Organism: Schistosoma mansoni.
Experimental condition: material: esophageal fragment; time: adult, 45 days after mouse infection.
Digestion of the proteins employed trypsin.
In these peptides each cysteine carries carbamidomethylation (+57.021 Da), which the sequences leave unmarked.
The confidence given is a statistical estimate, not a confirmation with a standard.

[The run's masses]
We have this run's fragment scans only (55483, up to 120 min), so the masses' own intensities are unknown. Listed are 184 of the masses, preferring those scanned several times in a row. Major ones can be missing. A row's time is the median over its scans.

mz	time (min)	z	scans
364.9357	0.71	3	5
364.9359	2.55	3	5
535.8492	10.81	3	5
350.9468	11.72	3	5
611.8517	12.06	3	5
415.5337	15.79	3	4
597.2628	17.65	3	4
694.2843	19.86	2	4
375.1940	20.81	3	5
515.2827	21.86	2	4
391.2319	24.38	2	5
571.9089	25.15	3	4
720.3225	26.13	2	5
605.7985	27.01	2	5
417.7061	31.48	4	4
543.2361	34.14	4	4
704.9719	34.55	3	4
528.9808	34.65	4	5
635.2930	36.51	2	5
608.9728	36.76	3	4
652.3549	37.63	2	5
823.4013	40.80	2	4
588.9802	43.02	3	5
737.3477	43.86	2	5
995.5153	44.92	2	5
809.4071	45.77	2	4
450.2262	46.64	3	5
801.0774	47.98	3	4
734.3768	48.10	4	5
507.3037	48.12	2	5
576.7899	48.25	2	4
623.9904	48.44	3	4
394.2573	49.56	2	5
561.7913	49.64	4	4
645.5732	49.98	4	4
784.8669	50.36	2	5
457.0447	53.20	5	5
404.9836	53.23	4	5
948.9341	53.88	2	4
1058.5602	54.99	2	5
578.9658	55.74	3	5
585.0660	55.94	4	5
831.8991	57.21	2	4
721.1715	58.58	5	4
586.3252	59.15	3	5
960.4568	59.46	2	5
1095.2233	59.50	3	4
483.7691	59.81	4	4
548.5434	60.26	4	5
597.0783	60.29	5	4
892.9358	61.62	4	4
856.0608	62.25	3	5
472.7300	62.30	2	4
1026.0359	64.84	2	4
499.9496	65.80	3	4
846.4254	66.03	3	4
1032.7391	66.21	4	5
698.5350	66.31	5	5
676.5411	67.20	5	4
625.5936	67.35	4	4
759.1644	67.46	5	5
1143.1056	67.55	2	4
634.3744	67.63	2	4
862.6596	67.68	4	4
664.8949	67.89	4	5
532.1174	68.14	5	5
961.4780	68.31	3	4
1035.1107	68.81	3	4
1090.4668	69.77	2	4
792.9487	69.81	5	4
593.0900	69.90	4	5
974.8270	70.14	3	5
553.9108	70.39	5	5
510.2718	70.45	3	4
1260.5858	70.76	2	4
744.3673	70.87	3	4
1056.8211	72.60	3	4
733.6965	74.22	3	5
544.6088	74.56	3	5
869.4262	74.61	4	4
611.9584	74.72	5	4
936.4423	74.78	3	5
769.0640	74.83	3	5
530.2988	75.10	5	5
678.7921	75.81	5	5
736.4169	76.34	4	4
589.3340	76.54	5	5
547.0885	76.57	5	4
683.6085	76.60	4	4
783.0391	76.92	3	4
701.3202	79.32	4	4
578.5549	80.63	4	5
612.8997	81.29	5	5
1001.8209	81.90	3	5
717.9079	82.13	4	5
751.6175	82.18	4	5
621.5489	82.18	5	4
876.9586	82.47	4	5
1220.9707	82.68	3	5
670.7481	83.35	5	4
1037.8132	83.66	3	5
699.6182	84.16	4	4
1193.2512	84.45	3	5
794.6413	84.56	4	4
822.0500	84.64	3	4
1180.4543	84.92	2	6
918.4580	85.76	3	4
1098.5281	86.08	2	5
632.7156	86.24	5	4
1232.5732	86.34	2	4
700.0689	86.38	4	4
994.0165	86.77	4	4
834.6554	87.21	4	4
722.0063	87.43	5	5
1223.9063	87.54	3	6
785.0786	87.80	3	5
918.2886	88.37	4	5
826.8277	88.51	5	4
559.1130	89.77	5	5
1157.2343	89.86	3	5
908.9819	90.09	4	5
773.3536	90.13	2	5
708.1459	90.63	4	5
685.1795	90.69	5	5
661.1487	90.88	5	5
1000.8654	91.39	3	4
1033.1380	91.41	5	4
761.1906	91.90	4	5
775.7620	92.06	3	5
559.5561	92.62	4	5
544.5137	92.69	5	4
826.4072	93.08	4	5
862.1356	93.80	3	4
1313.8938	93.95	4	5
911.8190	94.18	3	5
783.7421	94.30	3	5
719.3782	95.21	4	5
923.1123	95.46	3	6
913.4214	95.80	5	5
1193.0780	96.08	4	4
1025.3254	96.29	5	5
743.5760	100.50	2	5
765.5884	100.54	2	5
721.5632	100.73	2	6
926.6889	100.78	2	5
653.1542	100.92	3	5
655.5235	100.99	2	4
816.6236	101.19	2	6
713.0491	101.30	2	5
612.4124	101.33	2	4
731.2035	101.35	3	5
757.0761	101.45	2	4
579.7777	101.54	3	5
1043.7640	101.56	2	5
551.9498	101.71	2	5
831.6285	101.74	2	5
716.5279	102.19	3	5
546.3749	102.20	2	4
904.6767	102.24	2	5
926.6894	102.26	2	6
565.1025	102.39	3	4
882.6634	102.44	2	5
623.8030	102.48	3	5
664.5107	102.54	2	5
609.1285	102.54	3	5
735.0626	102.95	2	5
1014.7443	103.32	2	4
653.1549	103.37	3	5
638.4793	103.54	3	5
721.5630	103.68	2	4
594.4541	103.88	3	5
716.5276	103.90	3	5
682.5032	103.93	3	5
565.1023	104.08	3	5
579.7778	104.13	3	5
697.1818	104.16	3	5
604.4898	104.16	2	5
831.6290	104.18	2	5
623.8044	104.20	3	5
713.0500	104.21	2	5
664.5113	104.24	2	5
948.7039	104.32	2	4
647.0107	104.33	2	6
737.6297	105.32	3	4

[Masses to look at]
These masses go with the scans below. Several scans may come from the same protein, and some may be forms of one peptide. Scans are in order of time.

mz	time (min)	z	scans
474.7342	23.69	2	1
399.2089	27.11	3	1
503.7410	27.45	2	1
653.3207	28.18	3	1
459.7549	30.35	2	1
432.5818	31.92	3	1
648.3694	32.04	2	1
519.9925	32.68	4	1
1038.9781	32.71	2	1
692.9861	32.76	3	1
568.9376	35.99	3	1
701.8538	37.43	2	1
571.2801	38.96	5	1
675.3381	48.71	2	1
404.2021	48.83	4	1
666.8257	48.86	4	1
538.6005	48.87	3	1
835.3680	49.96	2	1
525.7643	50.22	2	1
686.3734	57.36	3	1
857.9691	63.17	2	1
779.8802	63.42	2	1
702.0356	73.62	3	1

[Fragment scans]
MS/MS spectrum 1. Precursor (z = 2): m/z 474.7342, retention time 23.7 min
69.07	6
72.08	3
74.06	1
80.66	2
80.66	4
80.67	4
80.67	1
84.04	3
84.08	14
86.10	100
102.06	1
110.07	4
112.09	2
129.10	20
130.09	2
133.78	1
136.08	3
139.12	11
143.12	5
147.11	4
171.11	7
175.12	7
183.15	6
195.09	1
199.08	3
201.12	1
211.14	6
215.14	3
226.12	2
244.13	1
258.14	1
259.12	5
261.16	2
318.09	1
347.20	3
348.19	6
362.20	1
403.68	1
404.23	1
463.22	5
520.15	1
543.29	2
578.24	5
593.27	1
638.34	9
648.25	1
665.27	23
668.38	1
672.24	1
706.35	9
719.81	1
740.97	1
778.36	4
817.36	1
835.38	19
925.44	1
Peak labels: 147.11 y1 +K, 261.16 y2 +N, 348.19 y3 +S, 463.22 y4 +D, 578.24 y5 +D, 665.27 y6 +S, 778.36 y7 +I, 835.38 y8 +G, 171.11 b2 +IG, 129.10 y1-H2O, 130.09 y1-NH3, 244.13 y2-NH3, 648.25 y6-NH3, 143.12 a2, 201.12 IS internal, 258.14 GIS internal, 318.09 SDD internal, 84.08 immonium K-NH3, 86.10 immonium L/I
Top candidate: IGISDDSNK (99%)
Source protein: Hypoxia up-regulated protein 1 (A0A5K4EHY0)

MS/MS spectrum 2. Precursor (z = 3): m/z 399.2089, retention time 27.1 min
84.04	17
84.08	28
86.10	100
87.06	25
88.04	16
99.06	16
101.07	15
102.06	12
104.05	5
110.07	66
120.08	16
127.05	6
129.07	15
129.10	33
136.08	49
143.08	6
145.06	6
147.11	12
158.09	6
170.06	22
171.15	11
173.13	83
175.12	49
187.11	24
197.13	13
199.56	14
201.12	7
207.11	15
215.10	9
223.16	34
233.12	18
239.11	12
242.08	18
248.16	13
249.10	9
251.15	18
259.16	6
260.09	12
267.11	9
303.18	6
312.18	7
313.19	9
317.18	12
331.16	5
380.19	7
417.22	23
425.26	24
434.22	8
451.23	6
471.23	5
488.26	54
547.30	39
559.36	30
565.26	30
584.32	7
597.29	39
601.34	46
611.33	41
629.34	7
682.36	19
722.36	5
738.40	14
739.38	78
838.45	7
Peak labels: 175.12 y1 +R, 303.18 y2 +Q, 417.22 y3 +N, 488.26 y4 +A, 601.34 y5 +L, 738.40 y6 +H, 434.22 y7²⁺ +E, 158.09 y1-NH3, 471.23 y4-NH3, 584.32 y5-NH3, 87.06 a1, 380.19 LEH internal, 451.23 EHLA internal, 84.04 immonium E-H2O, 86.10 immonium L/I, 101.07 immonium Q, 102.06 immonium E, 110.07 immonium H
Top candidate: NTLEHLANQR (90%)
Source protein: Gamma-glutamyltransferase-like protein 3 (T03 family) (A0A3Q0KIW6)

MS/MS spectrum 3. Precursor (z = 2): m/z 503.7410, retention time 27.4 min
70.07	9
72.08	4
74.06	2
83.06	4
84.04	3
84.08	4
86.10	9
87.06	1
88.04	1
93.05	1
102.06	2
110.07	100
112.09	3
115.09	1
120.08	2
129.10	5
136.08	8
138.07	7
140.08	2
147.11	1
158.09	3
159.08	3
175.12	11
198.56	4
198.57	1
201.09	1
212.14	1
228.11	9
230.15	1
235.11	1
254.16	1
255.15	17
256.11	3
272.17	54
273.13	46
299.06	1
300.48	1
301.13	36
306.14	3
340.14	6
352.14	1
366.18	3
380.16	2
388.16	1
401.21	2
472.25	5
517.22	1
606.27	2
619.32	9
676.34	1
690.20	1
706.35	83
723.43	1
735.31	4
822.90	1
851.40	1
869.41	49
Peak labels: 175.12 y1 +R, 272.17 y2 +P, 401.21 y3 +E, 472.25 y4 +A, 619.32 y5 +F, 706.35 y6 +S, 869.41 y7 +Y, 301.13 b2 +HY, 388.16 b3 +S, 606.27 b5 +FA, 735.31 b6 +E, 158.09 y1-NH3, 254.16 y2-H2O, 255.15 y2-NH3, 228.11 y4-NH3²⁺, 851.40 y7-H2O, 517.22 b4-H2O, 273.13 a2, 201.09 AE internal, 235.11 SF internal, 306.14 SFA internal, 70.07 immonium P, 84.04 immonium E-H2O, 102.06 immonium E, 110.07 immonium H, 112.09 immonium R-NH3, 120.08 immonium F, 136.08 immonium Y
Top candidate: HYSFAEPR (99%)
Source protein: Hypoxia up-regulated protein 1 (A0A5K4EHY0)

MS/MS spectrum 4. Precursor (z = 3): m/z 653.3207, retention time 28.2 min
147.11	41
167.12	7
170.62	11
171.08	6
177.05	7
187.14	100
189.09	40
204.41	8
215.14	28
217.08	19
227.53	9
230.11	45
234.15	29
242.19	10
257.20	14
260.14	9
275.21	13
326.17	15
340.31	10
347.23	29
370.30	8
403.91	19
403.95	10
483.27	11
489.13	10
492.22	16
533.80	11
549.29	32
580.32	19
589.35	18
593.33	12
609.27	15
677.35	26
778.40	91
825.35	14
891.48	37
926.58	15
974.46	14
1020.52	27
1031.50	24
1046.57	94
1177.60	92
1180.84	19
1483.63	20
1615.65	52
Peak labels: 147.11 y1 +K, 234.15 y2 +S, 347.23 y3 +I, 549.29 y5 +SD, 677.35 y6 +Q, 778.40 y7 +T, 891.48 y8 +L, 1020.52 y9 +E, 217.08 b2 +SE, 230.11 b4²⁺ +NK, 825.35 b7 +HND, 189.09 a2
Top candidate: SENKHNDIELTQSDISK (99%)
Source protein: Gamma-glutamyltransferase-like protein 3 (T03 family) (A0A3Q0KIW6)

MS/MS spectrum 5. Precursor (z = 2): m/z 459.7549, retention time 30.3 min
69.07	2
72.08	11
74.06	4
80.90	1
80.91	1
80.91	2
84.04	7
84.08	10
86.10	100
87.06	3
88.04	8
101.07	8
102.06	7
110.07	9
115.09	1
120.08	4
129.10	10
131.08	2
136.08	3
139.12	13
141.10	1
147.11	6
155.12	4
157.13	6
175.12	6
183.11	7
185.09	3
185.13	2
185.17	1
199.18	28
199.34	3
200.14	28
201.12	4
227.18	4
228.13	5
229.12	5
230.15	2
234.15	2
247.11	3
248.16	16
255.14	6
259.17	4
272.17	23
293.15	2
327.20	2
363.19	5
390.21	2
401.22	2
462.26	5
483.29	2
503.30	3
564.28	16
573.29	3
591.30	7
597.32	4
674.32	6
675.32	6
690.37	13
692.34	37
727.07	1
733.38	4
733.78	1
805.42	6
Peak labels: 175.12 y1 +R, 272.17 y2 +P, 401.22 y3 +E, 564.28 y4 +Y, 692.34 y5 +Q, 805.42 y6 +I, 227.18 b2 +II, 255.14 y2-NH3, 674.32 y5-H2O, 675.32 y5-NH3, 199.18 a2, 84.04 immonium E-H2O, 86.10 immonium L/I, 101.07 immonium Q, 102.06 immonium E, 136.08 immonium Y
Top candidate: IIQYEPR (99%)
Source protein: Mannose-6-phosphate isomerase (A0A3Q0KIY2)

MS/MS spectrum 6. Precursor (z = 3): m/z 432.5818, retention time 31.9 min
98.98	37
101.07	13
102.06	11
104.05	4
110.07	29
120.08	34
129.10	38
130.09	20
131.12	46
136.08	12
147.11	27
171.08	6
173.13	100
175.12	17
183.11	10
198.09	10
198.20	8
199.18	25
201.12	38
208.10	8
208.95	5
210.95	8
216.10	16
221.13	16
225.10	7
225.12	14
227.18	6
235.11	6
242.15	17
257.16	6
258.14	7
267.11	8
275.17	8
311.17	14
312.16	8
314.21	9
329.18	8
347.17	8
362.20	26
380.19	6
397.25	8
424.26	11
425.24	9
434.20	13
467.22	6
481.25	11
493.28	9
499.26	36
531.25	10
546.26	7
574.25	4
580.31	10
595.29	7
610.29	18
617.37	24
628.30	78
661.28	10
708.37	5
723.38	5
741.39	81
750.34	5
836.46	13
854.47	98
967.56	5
Peak labels: 147.11 y1 +K, 275.17 y2 +Q, 362.20 y3 +S, 499.26 y4 +H, 628.30 y5 +E, 741.39 y6 +I, 854.47 y7 +L, 967.56 y8 +I, 242.15 b2 +IQ, 329.18 b3 +S, 129.10 y1-H2O, 130.09 y1-NH3, 257.16 y2-H2O, 258.14 y2-NH3, 481.25 y4-H2O, 610.29 y5-H2O, 723.38 y6-H2O, 836.46 y7-H2O, 225.12 b2-NH3, 311.17 b3-H2O, 312.16 b3-NH3, 424.26 b4-H2O, 425.24 b4-NH3, 173.13 SI-CO internal, 183.11 SI-H2O internal, 198.09 QS-H2O internal, 199.18 IL-CO internal, 201.12 SI internal, 216.10 QS internal, 225.10 HS internal, 227.18 IL internal, 267.11 EH internal, 314.21 SIL internal, 380.19 IEH internal, 467.22 IEHS internal, 493.28 LIEH internal, 101.07 immonium Q, 102.06 immonium E, 110.07 immonium H
Top candidate: IQSILIEHSQK (99%)
Source protein: Hypoxia up-regulated protein 1 (A0A5K4EHY0)

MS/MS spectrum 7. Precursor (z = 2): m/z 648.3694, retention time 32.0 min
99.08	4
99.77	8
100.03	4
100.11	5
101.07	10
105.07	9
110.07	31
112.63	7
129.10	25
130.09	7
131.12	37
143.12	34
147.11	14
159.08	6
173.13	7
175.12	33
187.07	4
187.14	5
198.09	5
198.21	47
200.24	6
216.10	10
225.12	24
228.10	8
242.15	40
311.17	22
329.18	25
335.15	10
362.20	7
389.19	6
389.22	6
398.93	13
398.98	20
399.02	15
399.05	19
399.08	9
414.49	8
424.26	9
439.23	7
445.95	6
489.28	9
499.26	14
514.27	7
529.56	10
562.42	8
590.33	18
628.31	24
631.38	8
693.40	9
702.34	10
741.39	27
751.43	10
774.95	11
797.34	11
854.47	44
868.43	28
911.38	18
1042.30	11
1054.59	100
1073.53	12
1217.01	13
Same neutral mass as scan 6, in a different charge state and at about the same time. The peaks in common include scan 6's b2, b3, y1, y3, y4, y5, y6 and y7.
Peak labels: 147.11 y1 +K, 362.20 y3 +SQ, 499.26 y4 +H, 628.31 y5 +E, 741.39 y6 +I, 854.47 y7 +L, 1054.59 y9 +SI, 242.15 b2 +IQ, 329.18 b3 +S, 129.10 y1-H2O, 130.09 y1-NH3, 225.12 b2-NH3, 311.17 b3-H2O, 424.26 b4-H2O, 101.07 immonium Q, 110.07 immonium H
Top candidate: IQSILIEHSQK (99%)
Source protein: Hypoxia up-regulated protein 1 (A0A5K4EHY0)

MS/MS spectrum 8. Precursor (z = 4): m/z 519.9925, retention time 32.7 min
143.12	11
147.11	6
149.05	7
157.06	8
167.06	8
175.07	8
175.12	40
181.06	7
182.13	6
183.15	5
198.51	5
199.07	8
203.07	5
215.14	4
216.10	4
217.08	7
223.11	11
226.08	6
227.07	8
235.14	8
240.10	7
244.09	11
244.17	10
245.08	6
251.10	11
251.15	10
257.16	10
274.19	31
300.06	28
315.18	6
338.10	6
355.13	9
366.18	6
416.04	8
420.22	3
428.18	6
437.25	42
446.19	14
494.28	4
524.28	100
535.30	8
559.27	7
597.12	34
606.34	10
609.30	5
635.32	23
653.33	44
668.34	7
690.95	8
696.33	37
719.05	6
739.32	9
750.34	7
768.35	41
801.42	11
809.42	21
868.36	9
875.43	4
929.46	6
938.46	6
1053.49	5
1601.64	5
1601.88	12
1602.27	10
Peak labels: 175.12 y1 +R, 274.19 y2 +V, 437.25 y3 +Y, 524.28 y4 +S, 653.33 y5 +E, 768.35 y6 +D, 203.07 b2 +SD, 446.19 b4 +KD, 559.27 b5 +L, 696.33 b6 +H, 809.42 b7 +I, 938.46 b8 +E, 1053.49 b9 +D, 257.16 y2-NH3, 420.22 y3-NH3, 635.32 y5-H2O, 750.34 y6-H2O, 428.18 b4-H2O, 175.07 a2, 668.34 a6, 199.07 ES-H2O internal, 216.10 DQ-CO internal, 217.08 ES internal, 223.11 SY-CO internal, 227.07 ED-H2O internal, 244.09 DQ internal, 245.08 ED internal, 251.10 SY internal, 251.15 LH internal, 366.18 DLH internal, 494.28 KDLH internal
Top candidate: SDKDLHIEDQQDESYVR (99%)
Source protein: Hypoxia up-regulated protein 1 (A0A5K4EHY0)

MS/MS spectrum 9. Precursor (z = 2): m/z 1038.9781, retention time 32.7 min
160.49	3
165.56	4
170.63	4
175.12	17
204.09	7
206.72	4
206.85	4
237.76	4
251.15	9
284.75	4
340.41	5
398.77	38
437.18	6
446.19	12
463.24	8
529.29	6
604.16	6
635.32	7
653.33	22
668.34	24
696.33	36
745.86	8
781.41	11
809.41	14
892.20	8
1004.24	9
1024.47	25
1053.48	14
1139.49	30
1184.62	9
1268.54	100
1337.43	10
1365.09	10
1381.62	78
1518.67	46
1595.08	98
Same neutral mass as scan 8, at another charge and at about the same time. The peaks in common include scan 8's b4, b6, b7, b9, y1 and y5.
Peak labels: 175.12 y1 +R, 653.33 y5, 1024.47 y8 +QQD, 1139.49 y9 +D, 1268.54 y10 +E, 1381.62 y11 +I, 1518.67 y12 +H, 446.19 b4, 696.33 b6 +LH, 809.41 b7 +I, 1053.48 b9 +ED, 635.32 y5-H2O, 668.34 a6, 781.41 a7, 251.15 LH internal
Top candidate: SDKDLHIEDQQDESYVR (99%)
Source protein: Hypoxia up-regulated protein 1 (A0A5K4EHY0)

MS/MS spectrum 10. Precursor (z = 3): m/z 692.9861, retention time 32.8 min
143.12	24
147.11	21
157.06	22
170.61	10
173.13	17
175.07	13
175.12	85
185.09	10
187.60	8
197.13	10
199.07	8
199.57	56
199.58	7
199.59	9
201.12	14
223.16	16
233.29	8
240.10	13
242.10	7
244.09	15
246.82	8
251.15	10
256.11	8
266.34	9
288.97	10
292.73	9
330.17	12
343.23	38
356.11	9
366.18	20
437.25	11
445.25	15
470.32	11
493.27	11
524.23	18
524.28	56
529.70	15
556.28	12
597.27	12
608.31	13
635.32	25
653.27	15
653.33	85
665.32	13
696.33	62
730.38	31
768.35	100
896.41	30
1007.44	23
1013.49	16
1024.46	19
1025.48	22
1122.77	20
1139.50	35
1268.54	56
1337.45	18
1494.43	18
The same neutral mass as scan 8, at another charge and at about the same time. Recurring here: scan 8's b6, y1, y3, y4, y5 and y6.
Peak labels: 175.12 y1 +R, 437.25 y3 +YV, 524.28 y4 +S, 653.33 y5 +E, 768.35 y6 +D, 896.41 y7 +Q, 1024.46 y8 +Q, 1139.50 y9 +D, 1268.54 y10 +E, 696.33 b6, 635.32 y5-H2O, 1007.44 y8-NH3, 175.07 a2, 223.16 LH-CO internal, 244.09 DQ internal, 251.15 LH internal, 366.18 DLH internal, 493.27 LHIE internal
Top candidate: SDKDLHIEDQQDESYVR (99%)
Source protein: Hypoxia up-regulated protein 1 (A0A5K4EHY0)

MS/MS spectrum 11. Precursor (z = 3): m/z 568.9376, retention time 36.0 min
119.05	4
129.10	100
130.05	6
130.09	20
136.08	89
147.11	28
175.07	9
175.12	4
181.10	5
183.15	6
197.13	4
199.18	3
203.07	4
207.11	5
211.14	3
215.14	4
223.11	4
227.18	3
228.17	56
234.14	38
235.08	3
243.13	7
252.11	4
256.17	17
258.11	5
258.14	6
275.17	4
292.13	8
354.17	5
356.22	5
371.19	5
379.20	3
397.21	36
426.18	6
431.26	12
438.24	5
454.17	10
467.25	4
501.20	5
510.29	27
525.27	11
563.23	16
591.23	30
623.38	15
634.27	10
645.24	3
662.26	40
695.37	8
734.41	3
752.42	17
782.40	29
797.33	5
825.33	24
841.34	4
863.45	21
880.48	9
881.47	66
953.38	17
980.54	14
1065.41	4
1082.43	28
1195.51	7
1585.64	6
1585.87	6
Peak labels: 147.11 y1 +K, 234.14 y2 +S, 397.21 y3 +Y, 510.29 y4 +L, 623.38 y5 +L, 752.42 y6 +E, 880.48 y7 +Q, 203.07 b2 +DS, 454.17 b4 +NH, 591.23 b5 +H, 662.26 b6 +A, 825.33 b7 +Y, 953.38 b8 +Q, 1082.43 b9 +E, 1195.51 b10 +L, 129.10 y1-H2O, 130.09 y1-NH3, 379.20 y3-H2O, 734.41 y6-H2O, 863.45 y7-NH3, 645.24 b6-NH3, 1065.41 b9-NH3, 175.07 a2, 426.18 a4, 563.23 a5, 634.27 a6, 797.33 a7, 199.18 LL-CO internal, 215.14 EL-CO internal, 227.18 LL internal, 243.13 EL internal, 252.11 NH internal, 258.11 QE internal, 292.13 YQ internal, 356.22 ELL internal, 371.19 QEL internal, 136.08 immonium Y
Top candidate: DSNHHAYQELLYSK (99%)
Source protein: 6-phosphogluconolactonase (G4LV80)

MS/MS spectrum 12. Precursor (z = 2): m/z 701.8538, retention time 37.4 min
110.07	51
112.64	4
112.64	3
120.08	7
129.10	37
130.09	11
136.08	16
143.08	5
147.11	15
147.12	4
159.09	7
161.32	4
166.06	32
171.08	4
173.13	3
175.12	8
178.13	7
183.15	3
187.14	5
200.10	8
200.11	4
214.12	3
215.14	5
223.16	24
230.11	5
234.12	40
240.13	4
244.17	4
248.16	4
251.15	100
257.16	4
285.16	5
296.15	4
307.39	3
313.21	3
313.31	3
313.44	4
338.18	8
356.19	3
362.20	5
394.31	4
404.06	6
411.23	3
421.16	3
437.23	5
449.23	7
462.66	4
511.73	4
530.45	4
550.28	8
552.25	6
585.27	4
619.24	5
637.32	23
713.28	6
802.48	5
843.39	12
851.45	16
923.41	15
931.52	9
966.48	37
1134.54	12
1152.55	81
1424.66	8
Peak labels: 147.11 y1 +K, 248.16 y2 +T, 362.20 y3 +N, 449.23 y4 +S, 550.28 y5 +T, 637.32 y6 +S, 851.45 y8 +TL, 966.48 y9 +D, 1152.55 y10 +W, 251.15 b2 +LH, 437.23 b3 +W, 129.10 y1-H2O, 130.09 y1-NH3, 1134.54 y10-H2O, 223.16 a2, 187.14 TL-CO internal, 215.14 TL internal, 110.07 immonium H, 159.09 immonium W
Top candidate: LHWDTLSTSNTK (99%)
Source protein: Mannose-6-phosphate isomerase (A0A3Q0KIY2)

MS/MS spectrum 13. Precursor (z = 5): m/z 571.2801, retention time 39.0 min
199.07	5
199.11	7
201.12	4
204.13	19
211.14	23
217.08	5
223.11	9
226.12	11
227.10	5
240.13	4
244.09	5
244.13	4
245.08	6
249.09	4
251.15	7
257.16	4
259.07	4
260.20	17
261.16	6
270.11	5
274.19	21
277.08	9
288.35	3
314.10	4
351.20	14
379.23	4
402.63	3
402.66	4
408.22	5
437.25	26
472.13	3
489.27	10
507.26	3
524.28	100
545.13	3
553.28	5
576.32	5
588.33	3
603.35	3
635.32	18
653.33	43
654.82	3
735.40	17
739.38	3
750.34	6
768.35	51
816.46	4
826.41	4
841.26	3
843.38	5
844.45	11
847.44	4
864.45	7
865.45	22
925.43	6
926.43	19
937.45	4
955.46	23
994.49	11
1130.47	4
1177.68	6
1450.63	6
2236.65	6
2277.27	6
Relative to scan 8, this peptide measures about 775.42 Da heavier. Shared peaks include that scan's y2, y3, y4, y5 and y6.
Peak labels: 274.19 y2 +VR, 437.25 y3 +Y, 524.28 y4 +S, 653.33 y5 +E, 768.35 y6 +D, 379.23 b4, 257.16 y2-NH3, 507.26 y4-NH3, 635.32 y5-H2O, 750.34 y6-H2O, 199.07 ES-H2O internal, 211.14 PL internal, 217.08 ES internal, 244.09 DQ internal, 244.13 DK internal, 245.08 ED internal, 251.15 LH internal, 270.11 PGD internal
Top candidate: APPLPGDKSDKDLHIEDQQDESYVR (90%)
Source protein: Hypoxia up-regulated protein 1 (A0A5K4EHY0)

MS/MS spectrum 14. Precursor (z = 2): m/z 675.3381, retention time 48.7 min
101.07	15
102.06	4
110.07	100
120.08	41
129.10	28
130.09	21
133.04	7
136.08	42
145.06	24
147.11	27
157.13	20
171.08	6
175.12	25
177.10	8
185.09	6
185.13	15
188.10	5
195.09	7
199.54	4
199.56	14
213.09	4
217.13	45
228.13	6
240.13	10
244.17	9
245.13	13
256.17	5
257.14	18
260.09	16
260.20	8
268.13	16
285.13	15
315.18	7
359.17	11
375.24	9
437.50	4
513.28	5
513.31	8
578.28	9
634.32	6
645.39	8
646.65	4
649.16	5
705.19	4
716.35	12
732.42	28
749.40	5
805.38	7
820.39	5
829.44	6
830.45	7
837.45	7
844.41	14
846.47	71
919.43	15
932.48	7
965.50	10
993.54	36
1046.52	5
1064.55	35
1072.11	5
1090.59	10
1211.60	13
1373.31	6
Peak labels: 147.11 y1 +K, 260.20 y2 +L, 645.39 y6, 732.42 y7 +S, 846.47 y8 +N, 993.54 y9 +F, 1090.59 y10 +P, 145.06 b2 +SG, 260.09 b3 +D, 129.10 y1-H2O, 130.09 y1-NH3, 829.44 y8-NH3, 359.17 PFN internal, 120.08 immonium F
Top candidate: SGDPFNSGTNLLK (99%)
Source protein: Putative guanine-nucleotide-exchange-factor (A0A5K4F5Z2)

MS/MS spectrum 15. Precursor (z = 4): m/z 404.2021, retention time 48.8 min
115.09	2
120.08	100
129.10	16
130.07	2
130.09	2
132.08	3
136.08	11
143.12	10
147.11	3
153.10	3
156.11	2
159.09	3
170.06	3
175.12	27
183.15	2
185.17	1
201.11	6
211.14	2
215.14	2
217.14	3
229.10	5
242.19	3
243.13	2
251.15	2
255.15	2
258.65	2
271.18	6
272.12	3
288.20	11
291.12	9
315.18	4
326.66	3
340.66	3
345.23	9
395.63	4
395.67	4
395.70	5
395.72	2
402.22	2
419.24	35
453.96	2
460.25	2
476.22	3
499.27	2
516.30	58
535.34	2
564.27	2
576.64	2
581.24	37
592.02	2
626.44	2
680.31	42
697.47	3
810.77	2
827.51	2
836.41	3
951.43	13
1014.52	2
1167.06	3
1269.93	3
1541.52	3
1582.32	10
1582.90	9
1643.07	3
Peak labels: 175.12 y1 +R, 288.20 y2 +L, 419.24 y3 +M, 516.30 y4 +P, 258.65 y4²⁺, 581.24 b5, 291.12 b5²⁺, 680.31 b6 +V, 340.66 b6²⁺, 836.41 b8 +VG, 951.43 b9 +D, 476.22 b9²⁺, 271.18 y2-NH3, 402.22 y3-NH3, 499.27 y4-NH3, 201.11 PM-CO internal, 229.10 PM internal, 272.12 GDV internal, 120.08 immonium F
Top candidate: HRDGDVVGDFPMLR (99%)
Source protein: Hypoxia up-regulated protein 1 (A0A5K4EHY0)

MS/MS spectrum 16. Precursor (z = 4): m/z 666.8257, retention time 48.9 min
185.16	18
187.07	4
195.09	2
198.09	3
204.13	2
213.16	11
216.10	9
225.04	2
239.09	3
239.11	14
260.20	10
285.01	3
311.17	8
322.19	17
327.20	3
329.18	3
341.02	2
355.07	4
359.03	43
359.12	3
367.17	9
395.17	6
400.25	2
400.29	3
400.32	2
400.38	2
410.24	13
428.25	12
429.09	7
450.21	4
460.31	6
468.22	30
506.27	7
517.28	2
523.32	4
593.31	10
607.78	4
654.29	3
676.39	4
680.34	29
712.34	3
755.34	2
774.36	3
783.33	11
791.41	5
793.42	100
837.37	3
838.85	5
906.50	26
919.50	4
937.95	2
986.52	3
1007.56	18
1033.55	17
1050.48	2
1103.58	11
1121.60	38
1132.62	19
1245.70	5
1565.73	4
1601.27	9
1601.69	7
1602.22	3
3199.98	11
Peak labels: 260.20 y2 +LK, 460.31 y4 +SI, 676.39 y6 +TD, 791.41 y7 +D, 919.50 y8 +K, 1033.55 y9 +N, 517.28 y9²⁺, 1132.62 y10 +V, 1245.70 y11 +I, 239.11 b2 +TH, 367.17 b3 +Q, 468.22 b4 +T, 712.34 b6 +PF, 450.21 b4-H2O, 359.12 EDN internal
Top candidate: THQTPFGEDNEYIVNKDTDSILK (99%)
Source protein: Gamma-glutamyltransferase-like protein 3 (T03 family) (A0A3Q0KIW6)
Probable co-eluting peptide: VINTILSSPYAR [z=2] - 213.16 b2, 327.20 b3, 428.25 b4, 506.27 y4, 593.31 y5, 680.34 y6, 793.42 y7, 906.50 y8, 1007.56 y9, 1121.60 y10

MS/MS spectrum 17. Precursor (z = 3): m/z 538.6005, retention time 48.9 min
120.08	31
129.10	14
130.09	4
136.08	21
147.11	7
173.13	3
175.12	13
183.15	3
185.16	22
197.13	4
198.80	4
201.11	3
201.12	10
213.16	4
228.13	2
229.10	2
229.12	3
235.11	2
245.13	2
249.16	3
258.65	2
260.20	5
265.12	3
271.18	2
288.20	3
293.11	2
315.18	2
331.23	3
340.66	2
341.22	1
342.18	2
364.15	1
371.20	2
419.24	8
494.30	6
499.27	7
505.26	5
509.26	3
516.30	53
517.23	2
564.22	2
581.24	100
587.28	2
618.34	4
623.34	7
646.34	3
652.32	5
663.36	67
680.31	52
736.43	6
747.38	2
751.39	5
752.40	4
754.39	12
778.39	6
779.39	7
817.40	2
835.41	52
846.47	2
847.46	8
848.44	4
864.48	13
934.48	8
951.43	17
Same neutral mass as scan 15, at another charge and at about the same time. Shared peaks include that scan's b6, b6²⁺, b9, y1, y2, y3, y4 and y4²⁺.
Peak labels: 175.12 y1 +R, 288.20 y2 +L, 419.24 y3 +M, 516.30 y4 +P, 258.65 y4²⁺, 663.36 y5 +F, 778.39 y6 +D, 835.41 y7 +G, 934.48 y8 +V, 581.24 b5, 680.31 b6 +V, 340.66 b6²⁺, 779.39 b7 +V, 951.43 b9 +GD, 271.18 y2-NH3, 499.27 y4-NH3, 646.34 y5-NH3, 817.40 y7-H2O, 564.22 b5-NH3, 652.32 a6, 751.39 a7, 201.11 PM-CO internal, 229.10 PM internal, 245.13 FP internal, 120.08 immonium F
Top candidate: HRDGDVVGDFPMLR (99%)
Source protein: Hypoxia up-regulated protein 1 (A0A5K4EHY0)
Probable co-eluting peptide: LVQIEYALK [z=2] - 147.11 y1, 213.16 b2, 260.20 y2, 331.23 y3, 341.22 b3, 494.30 y4, 623.34 y5, 736.43 y6, 864.48 y7

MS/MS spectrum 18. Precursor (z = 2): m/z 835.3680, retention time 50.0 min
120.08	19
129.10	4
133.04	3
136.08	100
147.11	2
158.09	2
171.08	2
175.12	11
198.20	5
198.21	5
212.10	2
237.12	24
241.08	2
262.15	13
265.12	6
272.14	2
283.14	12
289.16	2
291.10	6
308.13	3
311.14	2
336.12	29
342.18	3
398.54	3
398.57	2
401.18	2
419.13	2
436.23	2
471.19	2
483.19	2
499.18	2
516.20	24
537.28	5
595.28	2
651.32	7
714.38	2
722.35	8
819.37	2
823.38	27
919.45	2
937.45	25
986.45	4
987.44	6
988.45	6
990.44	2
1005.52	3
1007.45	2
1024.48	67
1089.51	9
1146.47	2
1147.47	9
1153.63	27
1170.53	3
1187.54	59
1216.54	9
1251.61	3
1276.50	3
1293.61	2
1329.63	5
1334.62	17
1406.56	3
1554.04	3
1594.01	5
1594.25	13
Peak labels: 175.12 y1 +R, 289.16 y2 +N, 436.23 y3 +F, 537.28 y4 +T, 651.32 y5 +N, 722.35 y6 +A, 937.45 y8 +TN, 1024.48 y9 +S, 1187.54 y10 +Y, 1334.62 y11 +F, 336.12 b3 +DGY, 483.19 b4 +F, 158.09 y1-NH3, 272.14 y2-NH3, 819.37 y7-NH3, 1007.45 y9-NH3, 1170.53 y10-NH3, 308.13 a3, 283.14 YF-CO internal, 311.14 YF internal, 120.08 immonium F, 136.08 immonium Y
Top candidate: DGYFYSTNANTFNR (99%)
Source protein: Gamma-glutamyltransferase-like protein 3 (T03 family) (A0A3Q0KIW6)
Probable co-eluting peptide: TYEECYPMFADSR [z=2] - 262.15 y2, 265.12 b2, 595.28 y5, 823.38 y7, 986.45 y8, 1146.47 y9

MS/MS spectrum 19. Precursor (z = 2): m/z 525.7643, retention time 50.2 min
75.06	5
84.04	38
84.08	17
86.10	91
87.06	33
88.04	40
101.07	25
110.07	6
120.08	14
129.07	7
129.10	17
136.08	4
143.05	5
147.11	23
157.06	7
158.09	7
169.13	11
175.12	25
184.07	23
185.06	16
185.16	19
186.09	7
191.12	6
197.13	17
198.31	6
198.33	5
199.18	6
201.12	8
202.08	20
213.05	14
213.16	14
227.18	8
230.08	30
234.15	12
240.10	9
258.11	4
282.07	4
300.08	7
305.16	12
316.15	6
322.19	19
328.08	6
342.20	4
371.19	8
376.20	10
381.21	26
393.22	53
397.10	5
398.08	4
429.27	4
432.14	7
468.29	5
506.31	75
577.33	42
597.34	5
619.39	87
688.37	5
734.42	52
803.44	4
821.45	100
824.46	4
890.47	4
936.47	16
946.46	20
Peak labels: 175.12 y1 +R, 322.19 y2 +F, 393.22 y3 +A, 506.31 y4 +L, 619.39 y5 +L, 734.42 y6 +D, 821.45 y7 +S, 936.47 y8 +D, 230.08 b2 +ND, 432.14 b4 +SD, 158.09 y1-NH3, 305.16 y2-NH3, 376.20 y3-NH3, 803.44 y7-H2O, 213.05 b2-NH3, 300.08 b3-NH3, 87.06 a1, 202.08 a2, 199.18 LL-CO internal, 227.18 LL internal, 316.15 SDL internal, 342.20 DLL internal, 86.10 immonium L/I, 88.04 immonium D, 120.08 immonium F
Top candidate: NDSDLLAFR (99%)
Source protein: Mannose-6-phosphate isomerase (A0A3Q0KIY2)

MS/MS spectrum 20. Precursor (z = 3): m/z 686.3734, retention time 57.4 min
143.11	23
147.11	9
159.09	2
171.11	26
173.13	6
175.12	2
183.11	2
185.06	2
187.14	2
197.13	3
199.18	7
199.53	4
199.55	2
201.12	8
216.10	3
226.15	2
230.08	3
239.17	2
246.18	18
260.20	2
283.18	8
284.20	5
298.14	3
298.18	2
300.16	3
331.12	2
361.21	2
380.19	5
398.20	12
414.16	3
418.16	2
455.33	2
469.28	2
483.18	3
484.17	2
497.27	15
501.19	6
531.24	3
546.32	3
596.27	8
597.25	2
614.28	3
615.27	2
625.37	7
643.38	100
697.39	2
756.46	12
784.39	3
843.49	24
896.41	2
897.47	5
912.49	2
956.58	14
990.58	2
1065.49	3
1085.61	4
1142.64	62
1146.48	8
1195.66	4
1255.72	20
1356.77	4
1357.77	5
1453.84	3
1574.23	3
Peak labels: 147.11 y1 +K, 246.18 y2 +V, 361.21 y3 +D, 546.32 y5 +GK, 643.38 y6 +P, 756.46 y7 +L, 843.49 y8 +S, 956.58 y9 +L, 1085.61 y10 +E, 1142.64 y11 +G, 1255.72 y12 +L, 1356.77 y13 +T, 171.11 b2 +GI, 284.20 b3 +L, 625.37 y6-H2O, 897.47 b9-H2O, 173.13 LS-CO internal, 183.11 LS-H2O internal, 201.12 LS internal, 216.10 NT internal, 230.08 DN internal, 283.18 PGK internal, 298.18 SLP internal, 300.16 LGE internal, 331.12 DNT internal, 398.20 PGKD internal, 418.16 SDNT internal, 497.27 PGKDV internal, 1357.77 y13+i
Top candidate: GILSDNTTLGELSLPGKDVK (99%)
Source protein: Ubiquitin-like domain-containing protein (G4LVL0)

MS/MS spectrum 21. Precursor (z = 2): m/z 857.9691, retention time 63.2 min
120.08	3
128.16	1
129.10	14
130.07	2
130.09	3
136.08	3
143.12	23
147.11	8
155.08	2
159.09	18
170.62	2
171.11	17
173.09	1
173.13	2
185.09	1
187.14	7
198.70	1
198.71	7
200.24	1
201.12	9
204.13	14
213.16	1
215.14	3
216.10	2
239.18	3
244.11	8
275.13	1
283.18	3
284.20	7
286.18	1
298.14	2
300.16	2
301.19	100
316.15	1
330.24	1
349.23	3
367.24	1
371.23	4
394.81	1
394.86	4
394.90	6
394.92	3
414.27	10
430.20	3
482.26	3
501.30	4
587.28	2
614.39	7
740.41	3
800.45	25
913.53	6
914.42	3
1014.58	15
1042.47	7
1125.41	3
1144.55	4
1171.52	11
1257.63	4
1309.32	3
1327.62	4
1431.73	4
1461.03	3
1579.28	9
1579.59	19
Against scan 20, the neutral mass is about 342.17 Da lighter. Shared peaks include that scan's b2, b3 and y1. Shifted by that mass: scan 20's y11 to 800.45 (y8 here), y12 to 913.53 (y9 here), y13 to 1014.58 (y10 here).
Peak labels: 147.11 y1 +K, 204.13 y2 +G, 301.19 y3 +P, 414.27 y4 +L, 501.30 y5 +S, 614.39 y6 +L, 800.45 y8 +GE, 913.53 y9 +L, 1014.58 y10 +T, 1431.73 y14, 171.11 b2 +GI, 284.20 b3 +L, 371.23 b4 +S, 129.10 y1-H2O, 130.09 y1-NH3, 283.18 y3-H2O, 143.12 a2, 155.08 PG internal, 173.13 LS-CO internal, 187.14 TL-CO internal, 201.12 LS internal, 215.14 TL internal, 216.10 NT internal, 298.14 LSD-H2O internal, 300.16 LGE internal, 316.15 LSD internal, 430.20 LSDN internal
Top candidate: GILSDNTTLGELSLPGK (99%)
Source protein: Ubiquitin-like domain-containing protein (G4LVL0)

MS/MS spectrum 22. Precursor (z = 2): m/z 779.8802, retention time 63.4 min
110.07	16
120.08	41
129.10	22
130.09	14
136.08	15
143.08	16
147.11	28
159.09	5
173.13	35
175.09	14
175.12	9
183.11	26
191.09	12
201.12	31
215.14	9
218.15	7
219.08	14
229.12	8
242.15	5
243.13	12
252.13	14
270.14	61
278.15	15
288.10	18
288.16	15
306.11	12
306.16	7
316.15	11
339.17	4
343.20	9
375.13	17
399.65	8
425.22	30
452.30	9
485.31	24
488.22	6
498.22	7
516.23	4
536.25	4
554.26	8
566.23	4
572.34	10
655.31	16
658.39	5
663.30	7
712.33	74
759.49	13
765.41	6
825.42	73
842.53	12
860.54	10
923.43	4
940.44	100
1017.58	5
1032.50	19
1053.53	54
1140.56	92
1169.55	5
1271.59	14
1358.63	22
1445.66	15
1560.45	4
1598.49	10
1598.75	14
Peak labels: 147.11 y1 +K, 278.15 y2 +M, 425.22 y3 +F, 554.26 y4 +E, 655.31 y5 +T, 712.33 y6 +G, 825.42 y7 +L, 940.44 y8 +D, 1053.53 y9 +I, 1140.56 y10 +S, 1271.59 y11 +M, 1358.63 y12 +S, 1445.66 y13 +S, 201.12 b2 +IS, 288.16 b3 +S, 129.10 y1-H2O, 130.09 y1-NH3, 536.25 y4-H2O, 923.43 y8-NH3, 183.11 b2-H2O, 270.14 b3-H2O, 488.22 b5-H2O, 173.13 a2, 191.09 SM-CO internal, 219.08 SM internal, 229.12 ID internal, 288.10 SSM-H2O internal, 306.11 SSM internal, 316.15 SID internal, 120.08 immonium F
Top candidate: ISSMSIDLGTEFMK (99%)
Source protein: Hypoxia up-regulated protein 1 (A0A5K4EHY0)

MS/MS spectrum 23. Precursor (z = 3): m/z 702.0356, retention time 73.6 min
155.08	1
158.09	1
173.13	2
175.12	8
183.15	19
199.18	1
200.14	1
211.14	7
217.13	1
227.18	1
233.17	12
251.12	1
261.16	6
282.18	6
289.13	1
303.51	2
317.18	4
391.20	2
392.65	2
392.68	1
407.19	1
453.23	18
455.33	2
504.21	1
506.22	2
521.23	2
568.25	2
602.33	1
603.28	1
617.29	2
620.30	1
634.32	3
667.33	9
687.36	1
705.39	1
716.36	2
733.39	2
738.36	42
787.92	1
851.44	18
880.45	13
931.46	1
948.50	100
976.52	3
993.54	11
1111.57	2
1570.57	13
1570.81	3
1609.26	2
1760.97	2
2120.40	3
Peak labels: 175.12 y1 +R, 453.23 y3 +FM, 568.25 y4 +D, 667.33 y5 +V, 738.36 y6 +A, 851.44 y7 +I, 948.50 y8 +P, 1111.57 y9 +Y, 261.16 b2 +FI, 880.45 b7, 993.54 b8 +L, 158.09 y1-NH3, 289.13 y2-NH3, 931.46 y8-NH3, 976.52 b8-NH3, 233.17 a2, 183.15 PI-CO internal, 211.14 PI internal, 282.18 PIA internal, 391.20 YNL internal, 407.19 KDY internal, 506.22 DYNL internal, 521.23 KDYN internal
Top candidate: FIVKDYNLYPIAVDFMR (99%)
Source protein: Hypoxia up-regulated protein 1 (A0A5K4EHY0)

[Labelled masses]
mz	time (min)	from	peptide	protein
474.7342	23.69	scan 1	IGISDDSNK	Hypoxia up-regulated protein 1 (A0A5K4EHY0)
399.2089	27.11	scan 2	NTLEHLANQR	Gamma-glutamyltransferase-like protein 3 (T03 family) (A0A3Q0KIW6)
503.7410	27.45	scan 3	HYSFAEPR	Hypoxia up-regulated protein 1 (A0A5K4EHY0)
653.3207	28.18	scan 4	SENKHNDIELTQSDISK	Gamma-glutamyltransferase-like protein 3 (T03 family) (A0A3Q0KIW6)
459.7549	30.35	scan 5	IIQYEPR	Mannose-6-phosphate isomerase (A0A3Q0KIY2)
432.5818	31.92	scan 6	IQSILIEHSQK	Hypoxia up-regulated protein 1 (A0A5K4EHY0)
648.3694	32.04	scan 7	IQSILIEHSQK	Hypoxia up-regulated protein 1 (A0A5K4EHY0)
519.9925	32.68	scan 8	SDKDLHIEDQQDESYVR	Hypoxia up-regulated protein 1 (A0A5K4EHY0)
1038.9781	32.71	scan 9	SDKDLHIEDQQDESYVR	Hypoxia up-regulated protein 1 (A0A5K4EHY0)
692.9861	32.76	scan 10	SDKDLHIEDQQDESYVR	Hypoxia up-regulated protein 1 (A0A5K4EHY0)
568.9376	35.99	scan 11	DSNHHAYQELLYSK	6-phosphogluconolactonase (G4LV80)
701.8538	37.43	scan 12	LHWDTLSTSNTK	Mannose-6-phosphate isomerase (A0A3Q0KIY2)
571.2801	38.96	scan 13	APPLPGDKSDKDLHIEDQQDESYVR	Hypoxia up-regulated protein 1 (A0A5K4EHY0)
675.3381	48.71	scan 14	SGDPFNSGTNLLK	Putative guanine-nucleotide-exchange-factor (A0A5K4F5Z2)
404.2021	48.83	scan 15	HRDGDVVGDFPMLR	Hypoxia up-regulated protein 1 (A0A5K4EHY0)
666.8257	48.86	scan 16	THQTPFGEDNEYIVNKDTDSILK	Gamma-glutamyltransferase-like protein 3 (T03 family) (A0A3Q0KIW6)
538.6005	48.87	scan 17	HRDGDVVGDFPMLR	Hypoxia up-regulated protein 1 (A0A5K4EHY0)
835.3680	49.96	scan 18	DGYFYSTNANTFNR	Gamma-glutamyltransferase-like protein 3 (T03 family) (A0A3Q0KIW6)
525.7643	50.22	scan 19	NDSDLLAFR	Mannose-6-phosphate isomerase (A0A3Q0KIY2)
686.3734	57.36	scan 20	GILSDNTTLGELSLPGKDVK	Ubiquitin-like domain-containing protein (G4LVL0)
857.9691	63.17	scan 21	GILSDNTTLGELSLPGK	Ubiquitin-like domain-containing protein (G4LVL0)
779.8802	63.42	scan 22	ISSMSIDLGTEFMK	Hypoxia up-regulated protein 1 (A0A5K4EHY0)
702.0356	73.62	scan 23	FIVKDYNLYPIAVDFMR	Hypoxia up-regulated protein 1 (A0A5K4EHY0)

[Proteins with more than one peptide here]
- Scans 1, 3, 6, 7, 8, 9, 10, 13, 15, 17, 22 and 23: 8 peptides of Hypoxia up-regulated protein 1 (A0A5K4EHY0). These scans cover residues 18-31, 235-248, 377-387, 420-461, 523-530 and 559-567 of its 965 residues.
- Scans 2, 4, 16 and 18: 4 peptides of Gamma-glutamyltransferase-like protein 3 (T03 family) (A0A3Q0KIW6). These scans cover residues 5-44 and 261-284 of its 681 residues.
- Scans 5, 12 and 19: 3 peptides of Mannose-6-phosphate isomerase (A0A3Q0KIY2). These scans cover residues 308-314, 403-414 and 461-469 of its 477 residues.
- Scans 20 and 21: 2 peptides of Ubiquitin-like domain-containing protein (G4LVL0). These scans cover residues 77-96 of its 274 residues.